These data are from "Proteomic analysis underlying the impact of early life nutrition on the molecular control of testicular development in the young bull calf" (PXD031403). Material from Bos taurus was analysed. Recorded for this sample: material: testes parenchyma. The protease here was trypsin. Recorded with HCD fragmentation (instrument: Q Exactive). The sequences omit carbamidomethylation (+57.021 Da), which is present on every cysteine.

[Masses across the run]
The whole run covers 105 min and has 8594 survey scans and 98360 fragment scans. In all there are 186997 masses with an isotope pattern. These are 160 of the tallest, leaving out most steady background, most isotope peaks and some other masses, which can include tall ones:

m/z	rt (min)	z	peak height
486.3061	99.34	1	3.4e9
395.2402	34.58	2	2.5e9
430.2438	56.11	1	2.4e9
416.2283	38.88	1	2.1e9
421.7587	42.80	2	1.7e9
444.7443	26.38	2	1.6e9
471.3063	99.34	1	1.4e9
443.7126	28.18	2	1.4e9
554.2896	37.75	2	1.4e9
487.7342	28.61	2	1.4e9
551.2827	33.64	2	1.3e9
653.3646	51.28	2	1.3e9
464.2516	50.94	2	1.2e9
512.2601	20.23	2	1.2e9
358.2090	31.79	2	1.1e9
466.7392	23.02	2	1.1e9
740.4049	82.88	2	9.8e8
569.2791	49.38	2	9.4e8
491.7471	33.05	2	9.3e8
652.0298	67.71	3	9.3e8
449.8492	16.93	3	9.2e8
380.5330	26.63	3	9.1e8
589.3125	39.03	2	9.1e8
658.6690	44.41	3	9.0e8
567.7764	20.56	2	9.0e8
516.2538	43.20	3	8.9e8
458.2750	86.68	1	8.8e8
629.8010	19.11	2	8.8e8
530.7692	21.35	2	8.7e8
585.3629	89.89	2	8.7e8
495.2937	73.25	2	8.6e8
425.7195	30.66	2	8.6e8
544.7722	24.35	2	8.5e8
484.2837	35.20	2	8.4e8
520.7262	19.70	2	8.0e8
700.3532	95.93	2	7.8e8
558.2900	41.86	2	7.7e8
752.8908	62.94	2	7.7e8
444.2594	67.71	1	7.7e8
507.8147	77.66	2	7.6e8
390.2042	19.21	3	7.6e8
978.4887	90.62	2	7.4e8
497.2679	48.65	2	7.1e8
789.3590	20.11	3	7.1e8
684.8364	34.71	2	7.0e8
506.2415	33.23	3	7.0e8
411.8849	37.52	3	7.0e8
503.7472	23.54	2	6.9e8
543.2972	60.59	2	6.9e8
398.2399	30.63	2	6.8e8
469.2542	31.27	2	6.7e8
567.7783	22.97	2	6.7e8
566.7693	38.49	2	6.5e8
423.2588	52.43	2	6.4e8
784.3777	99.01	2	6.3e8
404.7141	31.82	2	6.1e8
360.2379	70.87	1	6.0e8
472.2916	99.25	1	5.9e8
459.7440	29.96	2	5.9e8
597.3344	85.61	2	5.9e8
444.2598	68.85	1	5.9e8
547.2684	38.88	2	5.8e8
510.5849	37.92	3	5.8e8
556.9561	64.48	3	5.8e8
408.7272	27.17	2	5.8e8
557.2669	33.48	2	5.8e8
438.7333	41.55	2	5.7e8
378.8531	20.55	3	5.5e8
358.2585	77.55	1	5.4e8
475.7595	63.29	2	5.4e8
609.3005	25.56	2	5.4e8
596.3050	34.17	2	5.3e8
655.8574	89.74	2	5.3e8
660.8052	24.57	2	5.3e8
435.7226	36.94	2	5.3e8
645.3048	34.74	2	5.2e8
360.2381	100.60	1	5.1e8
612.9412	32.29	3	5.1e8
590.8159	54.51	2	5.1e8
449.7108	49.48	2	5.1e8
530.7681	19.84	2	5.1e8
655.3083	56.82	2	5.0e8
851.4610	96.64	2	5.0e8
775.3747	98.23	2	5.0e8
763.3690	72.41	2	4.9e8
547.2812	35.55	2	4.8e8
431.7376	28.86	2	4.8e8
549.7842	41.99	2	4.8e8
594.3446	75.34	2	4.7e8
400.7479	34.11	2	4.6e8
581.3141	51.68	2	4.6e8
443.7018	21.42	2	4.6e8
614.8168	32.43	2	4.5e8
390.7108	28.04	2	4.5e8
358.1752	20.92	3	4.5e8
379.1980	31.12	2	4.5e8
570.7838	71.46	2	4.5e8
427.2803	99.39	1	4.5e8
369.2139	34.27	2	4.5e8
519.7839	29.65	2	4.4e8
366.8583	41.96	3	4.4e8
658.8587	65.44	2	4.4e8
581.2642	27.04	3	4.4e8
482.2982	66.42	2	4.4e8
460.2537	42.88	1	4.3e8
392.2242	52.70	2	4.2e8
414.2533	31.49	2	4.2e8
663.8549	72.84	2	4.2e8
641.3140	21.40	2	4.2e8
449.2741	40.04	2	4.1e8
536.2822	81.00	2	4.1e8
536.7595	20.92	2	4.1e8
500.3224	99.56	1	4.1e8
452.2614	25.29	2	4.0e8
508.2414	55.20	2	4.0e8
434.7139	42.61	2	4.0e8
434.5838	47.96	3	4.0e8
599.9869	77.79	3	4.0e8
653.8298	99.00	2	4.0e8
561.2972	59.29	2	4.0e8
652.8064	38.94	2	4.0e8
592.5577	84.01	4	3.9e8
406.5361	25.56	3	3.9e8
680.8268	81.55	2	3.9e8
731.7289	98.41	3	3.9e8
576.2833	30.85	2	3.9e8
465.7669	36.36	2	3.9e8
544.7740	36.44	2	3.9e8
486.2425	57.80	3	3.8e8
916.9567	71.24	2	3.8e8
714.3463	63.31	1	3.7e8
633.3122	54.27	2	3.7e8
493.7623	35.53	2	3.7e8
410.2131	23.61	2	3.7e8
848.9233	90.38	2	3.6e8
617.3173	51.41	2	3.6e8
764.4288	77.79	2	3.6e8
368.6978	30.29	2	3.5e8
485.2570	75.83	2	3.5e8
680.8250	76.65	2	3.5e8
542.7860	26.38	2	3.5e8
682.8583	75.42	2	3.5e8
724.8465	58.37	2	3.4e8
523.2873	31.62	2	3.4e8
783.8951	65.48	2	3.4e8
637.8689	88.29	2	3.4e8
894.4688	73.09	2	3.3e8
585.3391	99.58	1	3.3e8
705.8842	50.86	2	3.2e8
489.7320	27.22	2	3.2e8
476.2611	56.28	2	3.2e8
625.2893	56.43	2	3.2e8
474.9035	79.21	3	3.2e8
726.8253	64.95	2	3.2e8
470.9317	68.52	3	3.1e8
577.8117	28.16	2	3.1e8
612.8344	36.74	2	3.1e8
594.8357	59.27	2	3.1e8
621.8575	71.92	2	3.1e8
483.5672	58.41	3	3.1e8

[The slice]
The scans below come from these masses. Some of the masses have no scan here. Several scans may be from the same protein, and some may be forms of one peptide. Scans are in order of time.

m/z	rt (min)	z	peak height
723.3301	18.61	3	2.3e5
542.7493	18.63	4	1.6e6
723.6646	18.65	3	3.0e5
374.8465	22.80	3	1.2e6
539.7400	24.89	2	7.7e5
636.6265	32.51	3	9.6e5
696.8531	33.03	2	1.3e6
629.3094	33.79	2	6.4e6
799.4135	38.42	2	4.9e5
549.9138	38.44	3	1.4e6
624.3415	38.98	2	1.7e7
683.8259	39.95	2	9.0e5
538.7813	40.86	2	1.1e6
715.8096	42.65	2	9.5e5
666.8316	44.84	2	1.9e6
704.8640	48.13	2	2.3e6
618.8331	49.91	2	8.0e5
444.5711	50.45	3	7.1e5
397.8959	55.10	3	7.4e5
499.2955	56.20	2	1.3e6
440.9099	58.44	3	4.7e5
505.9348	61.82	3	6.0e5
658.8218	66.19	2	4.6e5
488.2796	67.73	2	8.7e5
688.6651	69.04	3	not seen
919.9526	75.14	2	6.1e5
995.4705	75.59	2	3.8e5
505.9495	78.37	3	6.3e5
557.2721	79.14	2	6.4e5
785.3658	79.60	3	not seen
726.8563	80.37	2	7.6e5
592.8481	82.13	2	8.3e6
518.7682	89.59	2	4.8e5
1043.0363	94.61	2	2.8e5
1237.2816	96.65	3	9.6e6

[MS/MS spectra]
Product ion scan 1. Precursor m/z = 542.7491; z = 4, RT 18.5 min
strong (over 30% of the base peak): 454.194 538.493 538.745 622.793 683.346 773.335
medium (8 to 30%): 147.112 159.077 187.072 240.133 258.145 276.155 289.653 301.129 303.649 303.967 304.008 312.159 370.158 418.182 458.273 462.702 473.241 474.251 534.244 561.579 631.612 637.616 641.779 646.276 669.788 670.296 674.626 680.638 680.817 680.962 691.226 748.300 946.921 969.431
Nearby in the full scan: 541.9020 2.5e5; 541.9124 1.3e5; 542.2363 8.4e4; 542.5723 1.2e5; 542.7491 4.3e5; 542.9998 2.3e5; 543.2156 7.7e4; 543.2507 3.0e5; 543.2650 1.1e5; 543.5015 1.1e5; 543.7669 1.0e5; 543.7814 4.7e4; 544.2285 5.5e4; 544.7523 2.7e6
Candidate peptides:
1. KEEVHGEDPVNRDEEEEK (90%)
From: GAGE domain-containing protein (A0A3Q1LUN0)
Fragment ions: 147.112 y1; 159.077 internal-GE-CO; 187.072 internal-GE; 240.133 b2-H2O; 258.145 b2; 276.155 y2; 303.649 b5-NH3^2; 312.159 b5^2; 370.158 b3-NH3; 454.194 b8-NH3^2; 462.702 b8^2; 534.244 y4; 538.493 p-NH3^4; 538.745 p-NH3^4 isotope; 561.579 y14^3; 622.793 y10^2; 631.612 b16^3; 637.616 y16^3; 674.626 b17^3; 680.638 y17^3; 773.335 y13^2; 946.921 b16^2

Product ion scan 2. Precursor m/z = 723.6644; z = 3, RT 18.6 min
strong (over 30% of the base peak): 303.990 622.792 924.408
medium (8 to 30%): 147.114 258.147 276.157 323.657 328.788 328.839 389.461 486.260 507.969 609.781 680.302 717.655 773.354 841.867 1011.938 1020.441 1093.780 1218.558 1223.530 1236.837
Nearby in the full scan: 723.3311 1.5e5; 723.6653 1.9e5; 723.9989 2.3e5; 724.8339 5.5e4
Candidate peptides:
1. KEEVHGEDPVNRDEEEEK selected as M+1 (90%)
From: GAGE domain-containing protein (A0A3Q1LUN0)
Fragment ions: 147.114 y1; 258.147 b2; 276.157 y2; 486.260 b4; 622.792 y10^2; 680.302 y11^2; 717.655 p-NH3^3; 841.867 y14^2; 924.408 b8; 1011.938 y17-NH3^2; 1020.441 y17^2

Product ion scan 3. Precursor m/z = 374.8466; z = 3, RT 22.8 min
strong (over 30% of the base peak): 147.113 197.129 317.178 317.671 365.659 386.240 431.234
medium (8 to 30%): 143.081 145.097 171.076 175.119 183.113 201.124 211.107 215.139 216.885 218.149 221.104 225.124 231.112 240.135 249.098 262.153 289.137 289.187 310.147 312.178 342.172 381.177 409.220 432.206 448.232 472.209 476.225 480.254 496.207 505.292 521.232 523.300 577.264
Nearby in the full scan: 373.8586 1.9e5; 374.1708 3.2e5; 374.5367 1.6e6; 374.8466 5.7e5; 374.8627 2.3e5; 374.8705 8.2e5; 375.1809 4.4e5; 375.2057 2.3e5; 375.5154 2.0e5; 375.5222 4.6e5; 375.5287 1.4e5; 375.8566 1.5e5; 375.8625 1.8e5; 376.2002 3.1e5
Candidate peptides:
1. ATHVAFDSM(+15.99)K (90%)
From: 1-acylglycerol-3-phosphate O-acyltransferase 5 (AGPAT5, A0A3S5ZPU2)
Fragment ions: 145.097 a2; 147.113 y1; 310.147 b3; 317.178 y3-CH4SO; 381.177 y3; 409.220 b4; 432.206 y4-CH4SO; 480.254 b5; 496.207 y4

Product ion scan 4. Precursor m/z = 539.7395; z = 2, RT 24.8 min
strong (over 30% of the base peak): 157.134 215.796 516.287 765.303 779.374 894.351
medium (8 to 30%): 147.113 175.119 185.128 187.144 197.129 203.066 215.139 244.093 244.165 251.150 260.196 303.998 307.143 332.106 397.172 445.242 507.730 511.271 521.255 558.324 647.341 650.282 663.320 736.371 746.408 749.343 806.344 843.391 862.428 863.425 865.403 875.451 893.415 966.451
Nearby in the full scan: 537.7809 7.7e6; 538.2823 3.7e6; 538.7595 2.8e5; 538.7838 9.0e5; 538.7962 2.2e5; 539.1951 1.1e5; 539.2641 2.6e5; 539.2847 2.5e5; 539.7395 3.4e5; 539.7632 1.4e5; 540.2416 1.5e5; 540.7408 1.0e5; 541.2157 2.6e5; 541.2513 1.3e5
Candidate peptides:
1. ALEDEDVCK (99%)
From: Selenoprotein P (SELENOP, P49907)
Fragment ions: 147.113 y1; 157.134 a2; 185.128 b2; 307.143 y2; 650.282 y5; 765.303 y6; 894.351 y7

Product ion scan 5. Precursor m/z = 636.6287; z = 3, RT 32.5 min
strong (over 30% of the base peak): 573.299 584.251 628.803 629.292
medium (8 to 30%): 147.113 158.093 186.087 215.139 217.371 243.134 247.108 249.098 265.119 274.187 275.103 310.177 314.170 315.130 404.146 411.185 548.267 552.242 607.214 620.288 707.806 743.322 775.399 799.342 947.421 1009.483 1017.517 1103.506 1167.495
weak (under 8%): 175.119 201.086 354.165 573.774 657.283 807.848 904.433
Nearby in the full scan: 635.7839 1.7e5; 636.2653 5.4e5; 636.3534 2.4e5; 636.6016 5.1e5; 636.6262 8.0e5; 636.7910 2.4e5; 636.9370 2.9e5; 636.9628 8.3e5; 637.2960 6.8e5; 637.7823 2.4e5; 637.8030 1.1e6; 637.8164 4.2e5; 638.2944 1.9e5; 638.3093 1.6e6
Candidate peptides:
1. NAELEAIPNSGM(+15.99)DHTHR (90%)
From: Choline transporter-like protein (SLC44A1, A0AAA9T4C9)
Fragment ions: 158.093 a2; 175.119 y1; 186.087 b2; 314.170 internal-AEL; 315.130 b3; 411.185 b4-NH3; 584.251 y10^2; 1167.495 y10

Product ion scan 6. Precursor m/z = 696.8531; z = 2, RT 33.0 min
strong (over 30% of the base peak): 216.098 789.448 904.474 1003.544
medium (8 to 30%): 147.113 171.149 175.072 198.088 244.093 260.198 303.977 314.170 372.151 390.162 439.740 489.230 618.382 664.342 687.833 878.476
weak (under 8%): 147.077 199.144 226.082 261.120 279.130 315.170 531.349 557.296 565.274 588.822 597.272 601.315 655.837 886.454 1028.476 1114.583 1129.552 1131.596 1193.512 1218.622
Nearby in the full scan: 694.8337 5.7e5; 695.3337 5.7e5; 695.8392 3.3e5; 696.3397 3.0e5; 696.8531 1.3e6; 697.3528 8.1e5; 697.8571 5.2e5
Candidate peptides:
1. SSSQVDGNSGTLIK (99%)
From: Family with sequence similarity 120 member C (FAM120C, A0AAA9SHG0)
Fragment ions: 147.077 a2; 147.113 y1; 175.072 b2; 198.088 internal-SQ-H2O; 216.098 internal-SQ; 244.093 b3-H2O; 260.198 y2; 372.151 b4-H2O; 390.162 b4; 489.230 b5; 531.349 y5; 557.296 y11-H2O^2; 618.382 y6; 789.448 y8; 886.454 y9-H2O; 904.474 y9; 1003.544 y10; 1114.583 y11-NH3; 1131.596 y11; 1218.622 y12

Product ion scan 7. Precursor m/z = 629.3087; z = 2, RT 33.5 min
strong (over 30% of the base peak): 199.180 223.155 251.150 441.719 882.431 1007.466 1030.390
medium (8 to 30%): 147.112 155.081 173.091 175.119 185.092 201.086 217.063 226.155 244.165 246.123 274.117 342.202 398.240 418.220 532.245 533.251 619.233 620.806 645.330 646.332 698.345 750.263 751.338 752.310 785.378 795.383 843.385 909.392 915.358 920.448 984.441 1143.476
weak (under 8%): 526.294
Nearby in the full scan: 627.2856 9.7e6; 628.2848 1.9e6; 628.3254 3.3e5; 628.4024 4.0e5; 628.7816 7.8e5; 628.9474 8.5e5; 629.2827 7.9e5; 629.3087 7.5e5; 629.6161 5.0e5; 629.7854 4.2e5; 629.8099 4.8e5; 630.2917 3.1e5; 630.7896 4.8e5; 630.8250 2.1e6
Candidate peptides:
1. HLPDNEYIEK (90%)
From: Arginine--tRNA ligase, cytoplasmic (RARS1, A7YW98)
Fragment ions: 147.112 y1; 223.155 a2; 251.150 b2; 619.233 internal-PDNEY; 620.806 p-NH3^2; 795.383 y6; 1007.466 y8

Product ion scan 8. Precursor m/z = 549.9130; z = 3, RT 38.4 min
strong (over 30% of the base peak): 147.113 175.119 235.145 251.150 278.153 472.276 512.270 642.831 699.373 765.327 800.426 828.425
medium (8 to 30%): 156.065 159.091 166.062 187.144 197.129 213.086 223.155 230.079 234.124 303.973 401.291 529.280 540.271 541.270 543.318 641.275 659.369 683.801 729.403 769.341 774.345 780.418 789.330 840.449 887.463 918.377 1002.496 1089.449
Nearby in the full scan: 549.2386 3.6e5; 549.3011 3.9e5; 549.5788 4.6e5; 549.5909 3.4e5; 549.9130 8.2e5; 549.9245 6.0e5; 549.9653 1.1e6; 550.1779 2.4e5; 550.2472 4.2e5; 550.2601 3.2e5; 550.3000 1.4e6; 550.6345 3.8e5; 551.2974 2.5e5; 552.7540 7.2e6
Candidate peptides:
1. HPVAEYMEHYESR (60%)
2. something else (40%)
From: Collagen beta(1-O)galactosyltransferase 2 (COLGALT2, F1N0V8), if the peptide is right
Fragment ions: 175.119 y1

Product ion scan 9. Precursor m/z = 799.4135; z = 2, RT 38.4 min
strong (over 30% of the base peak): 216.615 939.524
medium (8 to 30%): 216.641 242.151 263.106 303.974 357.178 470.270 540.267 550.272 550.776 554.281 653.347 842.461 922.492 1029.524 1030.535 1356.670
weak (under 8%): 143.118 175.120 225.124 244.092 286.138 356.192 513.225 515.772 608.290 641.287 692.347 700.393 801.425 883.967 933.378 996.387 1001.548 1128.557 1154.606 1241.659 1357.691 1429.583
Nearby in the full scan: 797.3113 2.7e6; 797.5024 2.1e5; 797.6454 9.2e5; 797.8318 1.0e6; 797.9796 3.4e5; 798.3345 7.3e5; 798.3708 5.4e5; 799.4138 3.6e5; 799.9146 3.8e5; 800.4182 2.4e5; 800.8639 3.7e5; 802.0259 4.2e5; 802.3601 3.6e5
Candidate peptides:
1. LQDSSQPPETAAVVR (90%)
From: Nucleolar protein 1 (NOP2, F1N3G2)
Fragment ions: 175.120 y1; 225.124 b2-NH3; 242.151 b2; 244.092 internal-QD; 357.178 b3; 470.270 y9^2; 513.225 b5-H2O; 641.287 b6-H2O; 842.461 y8; 922.492 y9-NH3; 939.524 y9; 1154.606 y11; 1241.659 y12; 1356.670 y13

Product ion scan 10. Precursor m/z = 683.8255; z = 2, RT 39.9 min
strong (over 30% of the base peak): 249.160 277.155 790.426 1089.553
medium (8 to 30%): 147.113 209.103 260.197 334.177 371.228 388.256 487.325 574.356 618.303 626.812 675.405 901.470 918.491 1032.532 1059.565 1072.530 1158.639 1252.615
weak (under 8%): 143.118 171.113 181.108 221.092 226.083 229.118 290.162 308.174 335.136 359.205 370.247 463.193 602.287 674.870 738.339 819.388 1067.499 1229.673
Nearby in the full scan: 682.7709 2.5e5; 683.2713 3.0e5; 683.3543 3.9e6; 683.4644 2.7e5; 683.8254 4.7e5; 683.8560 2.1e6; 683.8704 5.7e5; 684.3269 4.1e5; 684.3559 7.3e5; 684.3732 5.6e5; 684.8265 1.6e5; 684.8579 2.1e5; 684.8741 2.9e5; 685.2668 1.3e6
Candidate peptides:
1. AVENYCASISPR (90%)
From: Reversion-inducing cysteine-rich protein with Kazal motifs (RECK, E1BCI6)
Fragment ions: 143.118 a2; 171.113 b2; 359.205 y3; 1067.499 y9
Probable second peptide in the scan: IYGNQDTSVQLK/2 at m/z 683.35, with 147.113 y1; 260.197 y2; 277.155 b2; 334.177 b3; 388.256 y3; 487.325 y4; 574.356 y5; 675.405 y6; 790.426 y7; 918.491 y8; 1032.532 y9; 1089.553 y10; 1252.615 y11

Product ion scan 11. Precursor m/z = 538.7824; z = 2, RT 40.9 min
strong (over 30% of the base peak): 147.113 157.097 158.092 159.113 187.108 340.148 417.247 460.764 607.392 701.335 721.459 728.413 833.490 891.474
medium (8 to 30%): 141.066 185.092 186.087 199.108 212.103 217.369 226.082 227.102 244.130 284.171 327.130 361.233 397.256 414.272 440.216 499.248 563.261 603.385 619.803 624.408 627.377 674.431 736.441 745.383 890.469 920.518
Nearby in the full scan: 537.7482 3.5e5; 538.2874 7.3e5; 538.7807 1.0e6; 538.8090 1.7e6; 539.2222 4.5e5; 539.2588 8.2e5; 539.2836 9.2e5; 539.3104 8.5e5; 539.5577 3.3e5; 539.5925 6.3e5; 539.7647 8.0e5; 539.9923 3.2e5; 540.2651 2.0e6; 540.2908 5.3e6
Candidate peptides:
1. NAYTMVLHK (99%)
From: Cullin-3 (CUL3, A0AAA9T669)
Fragment ions: 147.113 y1; 158.092 a2; 186.087 b2; 284.171 y2; 397.256 y3; 728.413 y6; 891.474 y7

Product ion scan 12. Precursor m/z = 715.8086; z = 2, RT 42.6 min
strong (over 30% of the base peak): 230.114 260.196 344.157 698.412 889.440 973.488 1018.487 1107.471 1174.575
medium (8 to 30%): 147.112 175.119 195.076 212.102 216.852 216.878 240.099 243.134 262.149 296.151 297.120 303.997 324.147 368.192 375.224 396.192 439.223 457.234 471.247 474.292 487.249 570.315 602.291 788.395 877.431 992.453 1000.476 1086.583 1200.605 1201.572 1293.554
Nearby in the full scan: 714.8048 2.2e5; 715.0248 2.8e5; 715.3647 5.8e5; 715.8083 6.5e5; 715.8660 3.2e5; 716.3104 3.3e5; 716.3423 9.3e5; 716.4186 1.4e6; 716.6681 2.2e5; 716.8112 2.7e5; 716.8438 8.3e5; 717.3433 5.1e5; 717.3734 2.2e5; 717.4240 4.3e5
Candidate peptides:
1. HWDDCELNVSR (99%)
From: Histidine-rich glycoprotein (BTHRG, Q9BGU1)
Fragment ions: 175.119 y1; 262.149 y2; 296.151 a2; 324.147 b2; 877.431 y7; 992.453 y8; 1107.471 y9; 1293.554 y10
Probable second peptide in the scan: EQGVETSVTYYR/2 at m/z 716.34, with 602.291 y4; 788.395 y6; 889.440 y7; 1018.487 y8; 1174.575 y10

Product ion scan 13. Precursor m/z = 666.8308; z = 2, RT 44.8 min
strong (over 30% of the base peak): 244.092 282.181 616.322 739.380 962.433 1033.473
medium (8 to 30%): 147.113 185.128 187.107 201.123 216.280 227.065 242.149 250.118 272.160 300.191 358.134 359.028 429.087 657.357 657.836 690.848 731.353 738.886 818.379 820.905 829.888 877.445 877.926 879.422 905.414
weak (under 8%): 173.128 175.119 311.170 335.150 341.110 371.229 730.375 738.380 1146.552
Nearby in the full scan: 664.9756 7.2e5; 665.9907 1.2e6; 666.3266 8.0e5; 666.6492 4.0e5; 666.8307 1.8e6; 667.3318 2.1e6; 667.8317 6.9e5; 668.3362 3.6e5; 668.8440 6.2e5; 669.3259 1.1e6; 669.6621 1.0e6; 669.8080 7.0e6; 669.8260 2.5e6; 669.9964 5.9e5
Candidate peptides:
1. VSLAGSSDPALCR (99%)
From: apyrase (ENTPD2, G3MZH7)
Fragment ions: 173.128 internal-SL-CO; 175.119 y1; 185.128 internal-LA; 187.107 b2; 201.123 internal-SL; 242.149 internal-LAG; 272.160 internal-SLA; 282.181 b3-H2O; 300.191 b3; 335.150 y2; 371.229 b4; 616.322 y5; 731.353 y6; 818.379 y7; 905.414 y8; 962.433 y9; 1033.473 y10; 1146.552 y11

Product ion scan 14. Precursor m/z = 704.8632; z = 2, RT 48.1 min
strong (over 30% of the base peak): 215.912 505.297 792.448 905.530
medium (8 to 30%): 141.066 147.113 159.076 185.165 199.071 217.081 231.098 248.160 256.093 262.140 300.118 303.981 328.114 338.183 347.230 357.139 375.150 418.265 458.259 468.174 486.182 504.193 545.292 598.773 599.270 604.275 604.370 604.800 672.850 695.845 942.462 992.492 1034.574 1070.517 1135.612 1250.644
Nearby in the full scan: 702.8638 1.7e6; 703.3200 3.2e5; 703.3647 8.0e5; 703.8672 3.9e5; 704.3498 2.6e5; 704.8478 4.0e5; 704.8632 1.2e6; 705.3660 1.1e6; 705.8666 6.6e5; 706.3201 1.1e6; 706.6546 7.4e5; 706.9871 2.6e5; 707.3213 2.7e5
Candidate peptides:
1. GTDTELSTVSAVTK (99%)
From: Nucleolar protein 1 (NOP2, F1N3G2)
Fragment ions: 141.066 b2-H2O; 147.113 y1; 159.076 b2; 199.071 internal-TD-H2O; 217.081 internal-TD; 231.098 internal-TE; 248.160 y2; 256.093 b3-H2O; 347.230 y3; 357.139 b4-H2O; 375.150 b4; 418.265 y4; 486.182 b5-H2O; 504.193 b5; 505.297 y5; 599.270 b6-H2O; 604.370 y6; 792.448 y8; 905.530 y9; 1034.574 y10; 1135.612 y11; 1250.644 y12

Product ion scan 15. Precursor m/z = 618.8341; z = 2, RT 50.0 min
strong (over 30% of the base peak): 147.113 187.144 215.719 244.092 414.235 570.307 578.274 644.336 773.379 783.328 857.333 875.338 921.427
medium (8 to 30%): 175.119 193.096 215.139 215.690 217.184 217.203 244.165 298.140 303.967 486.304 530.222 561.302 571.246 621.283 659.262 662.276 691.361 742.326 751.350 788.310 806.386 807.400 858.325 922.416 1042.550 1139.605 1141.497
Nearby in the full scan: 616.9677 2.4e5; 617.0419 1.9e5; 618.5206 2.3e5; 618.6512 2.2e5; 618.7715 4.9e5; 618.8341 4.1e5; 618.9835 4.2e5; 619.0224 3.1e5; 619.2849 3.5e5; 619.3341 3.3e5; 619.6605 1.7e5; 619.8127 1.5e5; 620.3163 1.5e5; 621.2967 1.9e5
Candidate peptides:
1. PPAEIQDITPR (65%)
2. something else (35%)
From: GAGE domain-containing protein (A0A3Q1LUN0), if the peptide is right
Fragment ions: 175.119 y1; 486.304 y4; 561.302 y10-H2O^2; 570.307 y10^2; 1042.550 y9; 1139.605 y10

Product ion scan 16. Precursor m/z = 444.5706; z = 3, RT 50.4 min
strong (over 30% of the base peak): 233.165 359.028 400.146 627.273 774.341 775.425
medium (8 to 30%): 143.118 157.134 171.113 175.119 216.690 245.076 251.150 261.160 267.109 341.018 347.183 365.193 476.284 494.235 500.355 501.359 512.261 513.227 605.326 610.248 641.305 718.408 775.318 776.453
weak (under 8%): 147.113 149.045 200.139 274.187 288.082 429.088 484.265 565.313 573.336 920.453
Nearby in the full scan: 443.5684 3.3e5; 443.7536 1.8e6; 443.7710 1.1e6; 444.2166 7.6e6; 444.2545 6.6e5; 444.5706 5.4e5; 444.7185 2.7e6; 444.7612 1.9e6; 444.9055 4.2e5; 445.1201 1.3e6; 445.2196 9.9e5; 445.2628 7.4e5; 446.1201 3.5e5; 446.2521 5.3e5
Candidate peptides:
1. LANIDEEMLRK (60%)
2. something else (40%)
From: Arginine--tRNA ligase, cytoplasmic (RARS1, A7YW98), if the peptide is right
Fragment ions: 147.113 y1; 157.134 a2; 200.139 y3-NH3^2; 920.453 y7

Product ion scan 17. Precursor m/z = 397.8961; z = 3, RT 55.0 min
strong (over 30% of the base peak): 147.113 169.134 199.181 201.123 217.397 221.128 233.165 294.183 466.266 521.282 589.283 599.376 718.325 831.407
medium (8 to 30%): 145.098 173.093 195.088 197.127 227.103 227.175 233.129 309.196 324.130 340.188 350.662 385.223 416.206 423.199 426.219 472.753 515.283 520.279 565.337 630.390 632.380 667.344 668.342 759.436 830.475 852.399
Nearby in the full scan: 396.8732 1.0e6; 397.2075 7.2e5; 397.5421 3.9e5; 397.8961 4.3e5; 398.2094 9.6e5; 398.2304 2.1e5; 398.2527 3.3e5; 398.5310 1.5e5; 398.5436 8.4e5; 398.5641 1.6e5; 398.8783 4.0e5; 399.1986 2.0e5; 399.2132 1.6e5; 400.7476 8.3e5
Candidate peptides:
1. FLTAEVDRLK (99%)
From: Arginine--tRNA ligase, cytoplasmic (RARS1, A7YW98)
Fragment ions: 147.113 y1; 233.165 a2; 466.266 y8^2; 630.390 y5; 759.436 y6; 830.475 y7
Probable second peptide in the scan: TFLLEYHNR/3 at m/z 398.21, with 426.219 y3; 589.283 y4; 718.325 y5; 831.407 y6

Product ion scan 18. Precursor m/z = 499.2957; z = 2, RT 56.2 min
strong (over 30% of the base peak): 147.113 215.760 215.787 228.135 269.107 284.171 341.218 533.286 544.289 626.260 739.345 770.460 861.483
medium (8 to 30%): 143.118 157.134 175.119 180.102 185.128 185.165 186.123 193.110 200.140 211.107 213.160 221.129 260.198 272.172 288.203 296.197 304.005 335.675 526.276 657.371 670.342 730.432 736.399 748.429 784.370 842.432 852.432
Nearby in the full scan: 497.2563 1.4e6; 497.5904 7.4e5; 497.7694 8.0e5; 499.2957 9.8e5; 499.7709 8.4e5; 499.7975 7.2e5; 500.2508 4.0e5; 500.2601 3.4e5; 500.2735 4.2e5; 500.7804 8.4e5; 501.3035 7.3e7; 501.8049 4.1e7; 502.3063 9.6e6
Candidate peptides:
1. LNLLPYHK (99%)
From: Nardilysin (NRDC, A0A3Q1LY70)
Fragment ions: 147.113 y1; 200.140 a2; 211.107 b2-NH3; 228.135 b2; 284.171 y2; 341.218 b3; 526.276 y4-H2O; 544.289 y4; 657.371 y5; 770.460 y6

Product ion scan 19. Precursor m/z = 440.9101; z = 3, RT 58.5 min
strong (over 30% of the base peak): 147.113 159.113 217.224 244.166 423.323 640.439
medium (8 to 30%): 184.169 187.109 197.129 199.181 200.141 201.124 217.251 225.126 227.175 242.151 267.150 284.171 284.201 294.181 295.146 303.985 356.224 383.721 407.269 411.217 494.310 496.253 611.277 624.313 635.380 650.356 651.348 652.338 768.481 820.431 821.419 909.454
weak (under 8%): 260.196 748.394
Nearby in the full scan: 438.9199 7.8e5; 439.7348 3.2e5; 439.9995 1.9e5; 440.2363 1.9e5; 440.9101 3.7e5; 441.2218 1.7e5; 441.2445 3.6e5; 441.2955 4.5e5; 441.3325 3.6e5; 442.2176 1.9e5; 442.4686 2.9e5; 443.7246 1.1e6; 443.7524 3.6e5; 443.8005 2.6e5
Candidate peptides:
1. SVIISPLDPDHK (99%)
From: Tenascin XB (TNXB, A0AAA9RSG2)
Fragment ions: 147.113 y1; 159.113 a2; 187.109 b2; 267.150 y2-NH3; 284.171 y2; 411.217 y7^2; 496.253 y4; 611.277 y5; 821.419 y7

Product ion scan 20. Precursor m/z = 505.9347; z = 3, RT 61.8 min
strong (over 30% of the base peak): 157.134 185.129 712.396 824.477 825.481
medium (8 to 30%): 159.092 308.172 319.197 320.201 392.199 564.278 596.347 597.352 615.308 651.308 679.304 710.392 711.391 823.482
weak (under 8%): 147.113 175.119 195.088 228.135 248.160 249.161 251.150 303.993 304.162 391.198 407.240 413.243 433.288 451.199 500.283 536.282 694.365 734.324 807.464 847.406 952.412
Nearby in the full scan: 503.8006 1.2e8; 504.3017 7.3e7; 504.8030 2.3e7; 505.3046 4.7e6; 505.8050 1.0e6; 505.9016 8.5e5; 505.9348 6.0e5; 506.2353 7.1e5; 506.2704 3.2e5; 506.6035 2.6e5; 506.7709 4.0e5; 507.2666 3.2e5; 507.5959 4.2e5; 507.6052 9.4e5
Candidate peptides:
1. LGVTNAIISHYDGR (60%)
2. something else (40%)
From: Nucleolar protein 1 (NOP2, F1N3G2), if the peptide is right
Fragment ions: 175.119 y1; 564.278 y10-H2O^2; 615.308 y11-NH3^2; 734.324 y6; 847.406 y7

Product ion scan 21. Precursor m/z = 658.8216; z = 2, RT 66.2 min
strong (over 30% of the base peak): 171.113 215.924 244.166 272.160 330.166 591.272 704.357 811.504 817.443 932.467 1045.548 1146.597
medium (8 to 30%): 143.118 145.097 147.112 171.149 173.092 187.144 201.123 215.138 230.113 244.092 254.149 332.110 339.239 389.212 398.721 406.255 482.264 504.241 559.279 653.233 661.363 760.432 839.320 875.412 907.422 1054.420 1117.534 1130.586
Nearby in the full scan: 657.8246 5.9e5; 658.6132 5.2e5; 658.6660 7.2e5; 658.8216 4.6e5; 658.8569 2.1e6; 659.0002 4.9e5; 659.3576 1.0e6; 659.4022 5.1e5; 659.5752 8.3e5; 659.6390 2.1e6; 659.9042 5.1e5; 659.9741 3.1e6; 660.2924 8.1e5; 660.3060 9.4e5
Candidate peptides: not identified
Some peaks fit a peptide that may have been co-isolated: VATLDILSDNQK/2 at m/z 658.86, with 147.112 y1; 171.113 b2; 272.160 b3; 389.212 y3; 504.241 y4; 591.272 y5; 704.357 y6; 817.443 y7; 932.467 y8; 1045.548 y9; 1146.597 y10

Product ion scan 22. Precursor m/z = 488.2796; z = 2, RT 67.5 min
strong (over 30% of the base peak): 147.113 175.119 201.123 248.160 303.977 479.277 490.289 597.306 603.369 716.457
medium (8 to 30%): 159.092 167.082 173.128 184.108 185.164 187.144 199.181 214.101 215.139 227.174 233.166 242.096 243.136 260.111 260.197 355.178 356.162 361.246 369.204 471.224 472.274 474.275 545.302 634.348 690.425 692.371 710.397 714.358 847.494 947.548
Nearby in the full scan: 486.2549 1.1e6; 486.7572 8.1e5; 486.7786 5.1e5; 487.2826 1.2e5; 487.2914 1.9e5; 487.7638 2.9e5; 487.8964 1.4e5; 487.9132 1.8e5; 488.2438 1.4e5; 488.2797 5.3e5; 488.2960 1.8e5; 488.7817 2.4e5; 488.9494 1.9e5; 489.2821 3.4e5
Candidate peptides:
1. QMLLELTK (99%)
From: BCL2 like 13 (BCL2L13, A0AAA9SC71)
Fragment ions: 147.113 y1; 187.144 internal-LT-CO; 199.181 internal-LL-CO; 215.139 internal-LT; 227.174 internal-LL; 242.096 b2-H2O; 243.136 internal-LE; 248.160 y2; 260.111 b2; 355.178 b3-H2O; 356.162 b3-NH3; 361.246 y3; 472.274 y4-H2O; 479.277 p-H2O^2; 490.289 y4; 597.306 b5-H2O; 603.369 y5; 710.397 b6-H2O; 716.457 y6; 847.494 y7

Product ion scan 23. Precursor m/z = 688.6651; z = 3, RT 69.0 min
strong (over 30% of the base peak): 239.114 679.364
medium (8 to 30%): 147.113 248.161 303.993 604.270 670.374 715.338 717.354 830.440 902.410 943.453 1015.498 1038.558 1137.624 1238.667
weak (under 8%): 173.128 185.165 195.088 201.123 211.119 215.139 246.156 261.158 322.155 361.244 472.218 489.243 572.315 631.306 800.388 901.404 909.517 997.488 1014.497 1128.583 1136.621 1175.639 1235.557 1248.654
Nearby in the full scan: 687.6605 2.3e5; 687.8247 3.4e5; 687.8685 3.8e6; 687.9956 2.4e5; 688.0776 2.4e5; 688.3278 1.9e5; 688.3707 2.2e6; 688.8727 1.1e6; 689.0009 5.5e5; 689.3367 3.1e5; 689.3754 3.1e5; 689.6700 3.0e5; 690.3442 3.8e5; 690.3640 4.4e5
Candidate peptides: unknown

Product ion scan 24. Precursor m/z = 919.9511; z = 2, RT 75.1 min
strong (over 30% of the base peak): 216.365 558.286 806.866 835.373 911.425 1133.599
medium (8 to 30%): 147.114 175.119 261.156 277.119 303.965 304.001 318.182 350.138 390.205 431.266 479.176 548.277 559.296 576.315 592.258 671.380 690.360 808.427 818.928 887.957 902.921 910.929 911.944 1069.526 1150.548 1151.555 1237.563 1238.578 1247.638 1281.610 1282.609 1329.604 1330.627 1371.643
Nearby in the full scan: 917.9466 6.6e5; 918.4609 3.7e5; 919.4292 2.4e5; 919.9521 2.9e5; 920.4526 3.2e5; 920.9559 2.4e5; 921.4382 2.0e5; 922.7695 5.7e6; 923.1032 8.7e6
Candidate peptides:
1. SDFELNPDLHLPAENK (99%)
From: Nardilysin (NRDC, A0A3Q1LY70)
Fragment ions: 147.114 y1; 261.156 y2; 277.119 internal-FE; 350.138 b3; 390.205 y3; 479.176 b4; 558.286 y5; 576.315 internal-PDLHL; 592.258 b5; 671.380 y6; 808.427 y7; 818.928 y14^2; 910.929 p-H2O^2; 911.425 p-NH3^2; 1133.599 y10; 1247.638 y11; 1281.610 b11; 1282.609 b11 isotope

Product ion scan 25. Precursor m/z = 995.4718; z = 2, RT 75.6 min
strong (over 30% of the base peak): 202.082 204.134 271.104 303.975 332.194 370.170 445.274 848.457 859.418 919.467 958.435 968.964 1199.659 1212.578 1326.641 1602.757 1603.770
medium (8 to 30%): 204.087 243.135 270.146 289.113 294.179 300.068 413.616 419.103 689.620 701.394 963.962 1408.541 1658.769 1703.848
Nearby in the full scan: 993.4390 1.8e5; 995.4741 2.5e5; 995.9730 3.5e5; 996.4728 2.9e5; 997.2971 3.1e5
Candidate peptides:
1. NSSVFENSNYFQQLQGK (99%)
From: 5'-nucleotidase (NT5C3B, F1MLB9)
Fragment ions: 202.082 b2; 204.134 y2; 271.104 b3-H2O; 289.113 b3; 332.194 y3; 370.170 b4-H2O; 445.274 y4; 701.394 y6; 848.457 y7; 1212.578 y10; 1326.641 y11; 1602.757 y13; 1603.770 y13 isotope; 1658.769 b14

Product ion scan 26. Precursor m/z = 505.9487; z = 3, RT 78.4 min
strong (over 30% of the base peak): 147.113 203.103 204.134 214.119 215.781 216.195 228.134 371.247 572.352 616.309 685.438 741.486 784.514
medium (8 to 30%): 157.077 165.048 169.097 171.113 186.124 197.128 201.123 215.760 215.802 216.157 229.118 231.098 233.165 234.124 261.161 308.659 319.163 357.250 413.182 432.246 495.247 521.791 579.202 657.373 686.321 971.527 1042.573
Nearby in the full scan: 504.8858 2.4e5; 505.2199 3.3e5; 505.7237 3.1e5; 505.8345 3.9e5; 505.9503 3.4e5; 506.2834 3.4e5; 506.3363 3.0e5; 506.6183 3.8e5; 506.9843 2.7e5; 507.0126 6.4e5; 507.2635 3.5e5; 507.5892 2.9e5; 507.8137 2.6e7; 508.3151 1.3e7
Candidate peptides:
1. VNFLASNLHYPLK (99%)
From: Pantetheinase (VNN1, Q58CQ9)
Fragment ions: 147.113 y1; 186.124 a2; 214.119 b2; 357.250 y3; 521.791 y9^2; 657.373 y5; 971.527 y8; 1042.573 y9

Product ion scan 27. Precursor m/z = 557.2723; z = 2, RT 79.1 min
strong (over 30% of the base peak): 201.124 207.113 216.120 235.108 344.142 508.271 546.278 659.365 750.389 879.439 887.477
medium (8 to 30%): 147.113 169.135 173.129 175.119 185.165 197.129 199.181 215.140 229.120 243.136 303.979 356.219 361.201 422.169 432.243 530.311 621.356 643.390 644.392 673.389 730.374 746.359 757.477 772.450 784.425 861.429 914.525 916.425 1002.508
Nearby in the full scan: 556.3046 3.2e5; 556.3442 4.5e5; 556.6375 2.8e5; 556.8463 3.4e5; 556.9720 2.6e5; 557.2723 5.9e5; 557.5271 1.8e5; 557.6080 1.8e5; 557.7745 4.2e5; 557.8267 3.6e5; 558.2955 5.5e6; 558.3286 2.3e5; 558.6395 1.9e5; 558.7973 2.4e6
Candidate peptides:
1. AYEELFWR (99%)
From: MGC143209 protein (OTULINL, A6QLS5)
Fragment ions: 175.119 y1; 207.113 a2; 235.108 b2; 361.201 y2; 508.271 y3; 621.356 y4; 750.389 y5; 861.429 y6-H2O; 879.439 y6

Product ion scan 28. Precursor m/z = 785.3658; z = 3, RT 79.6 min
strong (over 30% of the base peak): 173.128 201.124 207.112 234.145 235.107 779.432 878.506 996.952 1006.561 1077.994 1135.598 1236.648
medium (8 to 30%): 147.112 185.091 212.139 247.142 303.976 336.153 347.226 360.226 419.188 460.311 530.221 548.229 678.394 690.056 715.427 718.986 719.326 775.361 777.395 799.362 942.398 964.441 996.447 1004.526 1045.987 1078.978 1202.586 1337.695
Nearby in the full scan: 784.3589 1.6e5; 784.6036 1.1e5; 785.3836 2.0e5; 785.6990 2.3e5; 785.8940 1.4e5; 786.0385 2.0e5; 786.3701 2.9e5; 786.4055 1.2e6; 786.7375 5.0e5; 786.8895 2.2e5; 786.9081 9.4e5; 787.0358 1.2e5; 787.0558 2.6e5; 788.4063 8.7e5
Candidate peptides: no confident match

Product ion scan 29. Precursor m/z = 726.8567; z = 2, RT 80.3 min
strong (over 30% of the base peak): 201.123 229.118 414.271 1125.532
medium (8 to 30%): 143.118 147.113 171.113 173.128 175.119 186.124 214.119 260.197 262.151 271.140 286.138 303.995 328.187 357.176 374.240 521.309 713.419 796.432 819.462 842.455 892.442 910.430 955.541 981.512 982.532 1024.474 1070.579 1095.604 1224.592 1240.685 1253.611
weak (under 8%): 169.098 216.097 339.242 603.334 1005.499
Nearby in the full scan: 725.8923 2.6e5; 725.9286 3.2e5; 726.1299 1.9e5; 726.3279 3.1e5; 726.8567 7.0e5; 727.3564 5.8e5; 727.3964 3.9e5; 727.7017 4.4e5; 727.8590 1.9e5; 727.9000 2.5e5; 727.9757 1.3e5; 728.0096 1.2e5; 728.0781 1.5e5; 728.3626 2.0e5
Candidate peptides:
1. DIVTN(+0.98)CEVFNLK (50%)
2. something else (50%)
From: Histidine-rich glycoprotein (BTHRG, Q9BGU1), if the peptide is right
Fragment ions: 147.113 y1; 201.123 a2; 229.118 b2; 260.197 y2; 328.187 b3; 374.240 y3; 521.309 y4; 1024.474 y8; 1125.532 y9; 1224.592 y10

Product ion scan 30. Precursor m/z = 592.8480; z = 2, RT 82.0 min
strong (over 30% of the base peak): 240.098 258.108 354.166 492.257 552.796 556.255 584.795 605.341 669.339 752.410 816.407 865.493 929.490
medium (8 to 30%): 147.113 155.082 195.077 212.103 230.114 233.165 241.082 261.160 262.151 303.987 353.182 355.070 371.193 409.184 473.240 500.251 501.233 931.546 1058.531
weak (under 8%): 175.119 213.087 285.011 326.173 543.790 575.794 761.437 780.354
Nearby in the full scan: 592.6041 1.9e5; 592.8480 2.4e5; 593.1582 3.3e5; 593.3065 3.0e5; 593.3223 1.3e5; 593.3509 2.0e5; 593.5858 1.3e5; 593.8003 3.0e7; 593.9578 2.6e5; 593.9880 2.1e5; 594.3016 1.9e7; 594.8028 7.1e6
Candidate peptides:
1. GPVGLEGLLTTK (90%)
From: Delta-1-pyrroline-5-carboxylate synthase (ALDH18A1, Q2KJH7)
Fragment ions: 147.113 y1; 155.082 b2; 761.437 y7; 931.546 y9
Probable second peptide in the scan: QELFLFM(+15.99)SR/2 at m/z 593.80, with 175.119 y1; 258.108 b2; 262.151 y2; 371.193 b3; 409.184 y3; 556.255 y4; 669.339 y5; 816.407 y6; 929.490 y7; 1058.531 y8

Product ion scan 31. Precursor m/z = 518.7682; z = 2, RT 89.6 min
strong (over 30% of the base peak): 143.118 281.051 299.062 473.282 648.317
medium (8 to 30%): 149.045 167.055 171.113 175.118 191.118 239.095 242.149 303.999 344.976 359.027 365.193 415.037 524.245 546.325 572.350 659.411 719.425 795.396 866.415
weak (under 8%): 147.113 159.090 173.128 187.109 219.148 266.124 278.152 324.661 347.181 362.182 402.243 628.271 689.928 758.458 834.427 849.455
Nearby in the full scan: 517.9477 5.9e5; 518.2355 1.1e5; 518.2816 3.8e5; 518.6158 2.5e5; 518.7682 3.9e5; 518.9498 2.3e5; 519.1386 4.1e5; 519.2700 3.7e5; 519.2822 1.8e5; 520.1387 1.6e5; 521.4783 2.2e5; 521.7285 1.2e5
Candidate peptides:
1. GLAFPSWMK (98%)
From: MGC143209 protein (OTULINL, A6QLS5)
Fragment ions: 143.118 a2; 147.113 y1; 159.090 imm. W; 171.113 b2; 242.149 b3; 278.152 y2; 324.661 y5^2; 648.317 y5; 795.396 y6; 866.415 y7

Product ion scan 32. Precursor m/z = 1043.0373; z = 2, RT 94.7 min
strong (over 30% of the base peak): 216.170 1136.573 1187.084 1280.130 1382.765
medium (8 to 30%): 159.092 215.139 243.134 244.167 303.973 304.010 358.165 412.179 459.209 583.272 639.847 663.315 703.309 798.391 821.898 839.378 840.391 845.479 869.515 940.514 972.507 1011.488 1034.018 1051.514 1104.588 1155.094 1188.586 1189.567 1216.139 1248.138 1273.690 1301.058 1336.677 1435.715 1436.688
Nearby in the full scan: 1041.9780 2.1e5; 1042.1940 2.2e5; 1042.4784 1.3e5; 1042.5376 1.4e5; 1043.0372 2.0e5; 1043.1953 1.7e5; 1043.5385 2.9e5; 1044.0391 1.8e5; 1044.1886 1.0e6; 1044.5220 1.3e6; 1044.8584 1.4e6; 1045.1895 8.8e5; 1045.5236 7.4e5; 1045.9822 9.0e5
Candidate peptides:
1. FSNPDAAPVSTEPAWLALAK (60%)
2. something else (40%)
From: Capping protein inhibiting regulator of actin dynamics (CRACD, F1MW73), if the peptide is right
Fragment ions: 159.092 imm. W; 703.309 b7; 869.515 y8; 1034.018 p-H2O^2; 1382.765 y13

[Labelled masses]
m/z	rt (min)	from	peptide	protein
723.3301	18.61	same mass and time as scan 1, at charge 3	KEEVHGEDPVNRDEEEEK	GAGE domain-containing protein (A0A3Q1LUN0)
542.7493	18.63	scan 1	KEEVHGEDPVNRDEEEEK	GAGE domain-containing protein (A0A3Q1LUN0)
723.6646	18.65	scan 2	KEEVHGEDPVNRDEEEEK selected as M+1	GAGE domain-containing protein (A0A3Q1LUN0)
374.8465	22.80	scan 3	ATHVAFDSM(+15.99)K	AGPAT5
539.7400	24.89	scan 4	ALEDEDVCK	SELENOP
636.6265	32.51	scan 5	NAELEAIPNSGM(+15.99)DHTHR	SLC44A1
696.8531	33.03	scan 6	SSSQVDGNSGTLIK	FAM120C
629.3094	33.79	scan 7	HLPDNEYIEK	RARS1
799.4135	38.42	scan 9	LQDSSQPPETAAVVR	NOP2
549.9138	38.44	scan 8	HPVAEYMEHYESR (uncertain)	COLGALT2, if the peptide is right
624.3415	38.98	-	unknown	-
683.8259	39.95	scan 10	AVENYCASISPR	RECK
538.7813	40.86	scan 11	NAYTMVLHK	CUL3
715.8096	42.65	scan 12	HWDDCELNVSR	BTHRG
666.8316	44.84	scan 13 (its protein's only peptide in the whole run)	VSLAGSSDPALCR	ENTPD2 (rests on one peptide)
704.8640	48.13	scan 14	GTDTELSTVSAVTK	NOP2
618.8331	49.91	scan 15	PPAEIQDITPR (uncertain)	GAGE domain-containing protein (A0A3Q1LUN0), if the peptide is right
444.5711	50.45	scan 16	LANIDEEMLRK (uncertain)	RARS1, if the peptide is right
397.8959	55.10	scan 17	FLTAEVDRLK	RARS1
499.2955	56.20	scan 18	LNLLPYHK	NRDC
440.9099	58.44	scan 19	SVIISPLDPDHK	TNXB
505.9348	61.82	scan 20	LGVTNAIISHYDGR (uncertain)	NOP2, if the peptide is right
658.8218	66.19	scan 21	unknown	-
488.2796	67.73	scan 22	QMLLELTK	BCL2L13
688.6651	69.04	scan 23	unknown	-
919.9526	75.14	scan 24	SDFELNPDLHLPAENK	NRDC
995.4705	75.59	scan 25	NSSVFENSNYFQQLQGK	NT5C3B
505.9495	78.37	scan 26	VNFLASNLHYPLK	VNN1
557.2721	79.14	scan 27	AYEELFWR	OTULINL
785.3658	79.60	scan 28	unknown	-
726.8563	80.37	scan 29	DIVTN(+0.98)CEVFNLK (uncertain)	BTHRG, if the peptide is right
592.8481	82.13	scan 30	GPVGLEGLLTTK	ALDH18A1
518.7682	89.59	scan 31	GLAFPSWMK	OTULINL
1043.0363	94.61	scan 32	FSNPDAAPVSTEPAWLALAK (uncertain)	CRACD, if the peptide is right
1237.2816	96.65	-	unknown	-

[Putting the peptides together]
- Scans 7 and 17: 2 peptides of Arginine--tRNA ligase, cytoplasmic (RARS1, A7YW98). These scans cover residues 21-30 and 144-153 of its 660 residues. Scan 16 may belong here too.
- Scans 9 and 14: 2 peptides of Nucleolar protein 1 (NOP2, F1N3G2). These scans cover residues 668-681 and 688-702 of its 830 residues. Scan 20 may belong here too.
- Scans 18 and 24: 2 peptides of Nardilysin (NRDC, A0A3Q1LY70). These scans cover residues 726-741 and 1221-1228 of its 1231 residues.
- Scans 27 and 31: 2 peptides of MGC143209 protein (OTULINL, A6QLS5). These scans cover residues 115-122 and 150-158 of its 354 residues.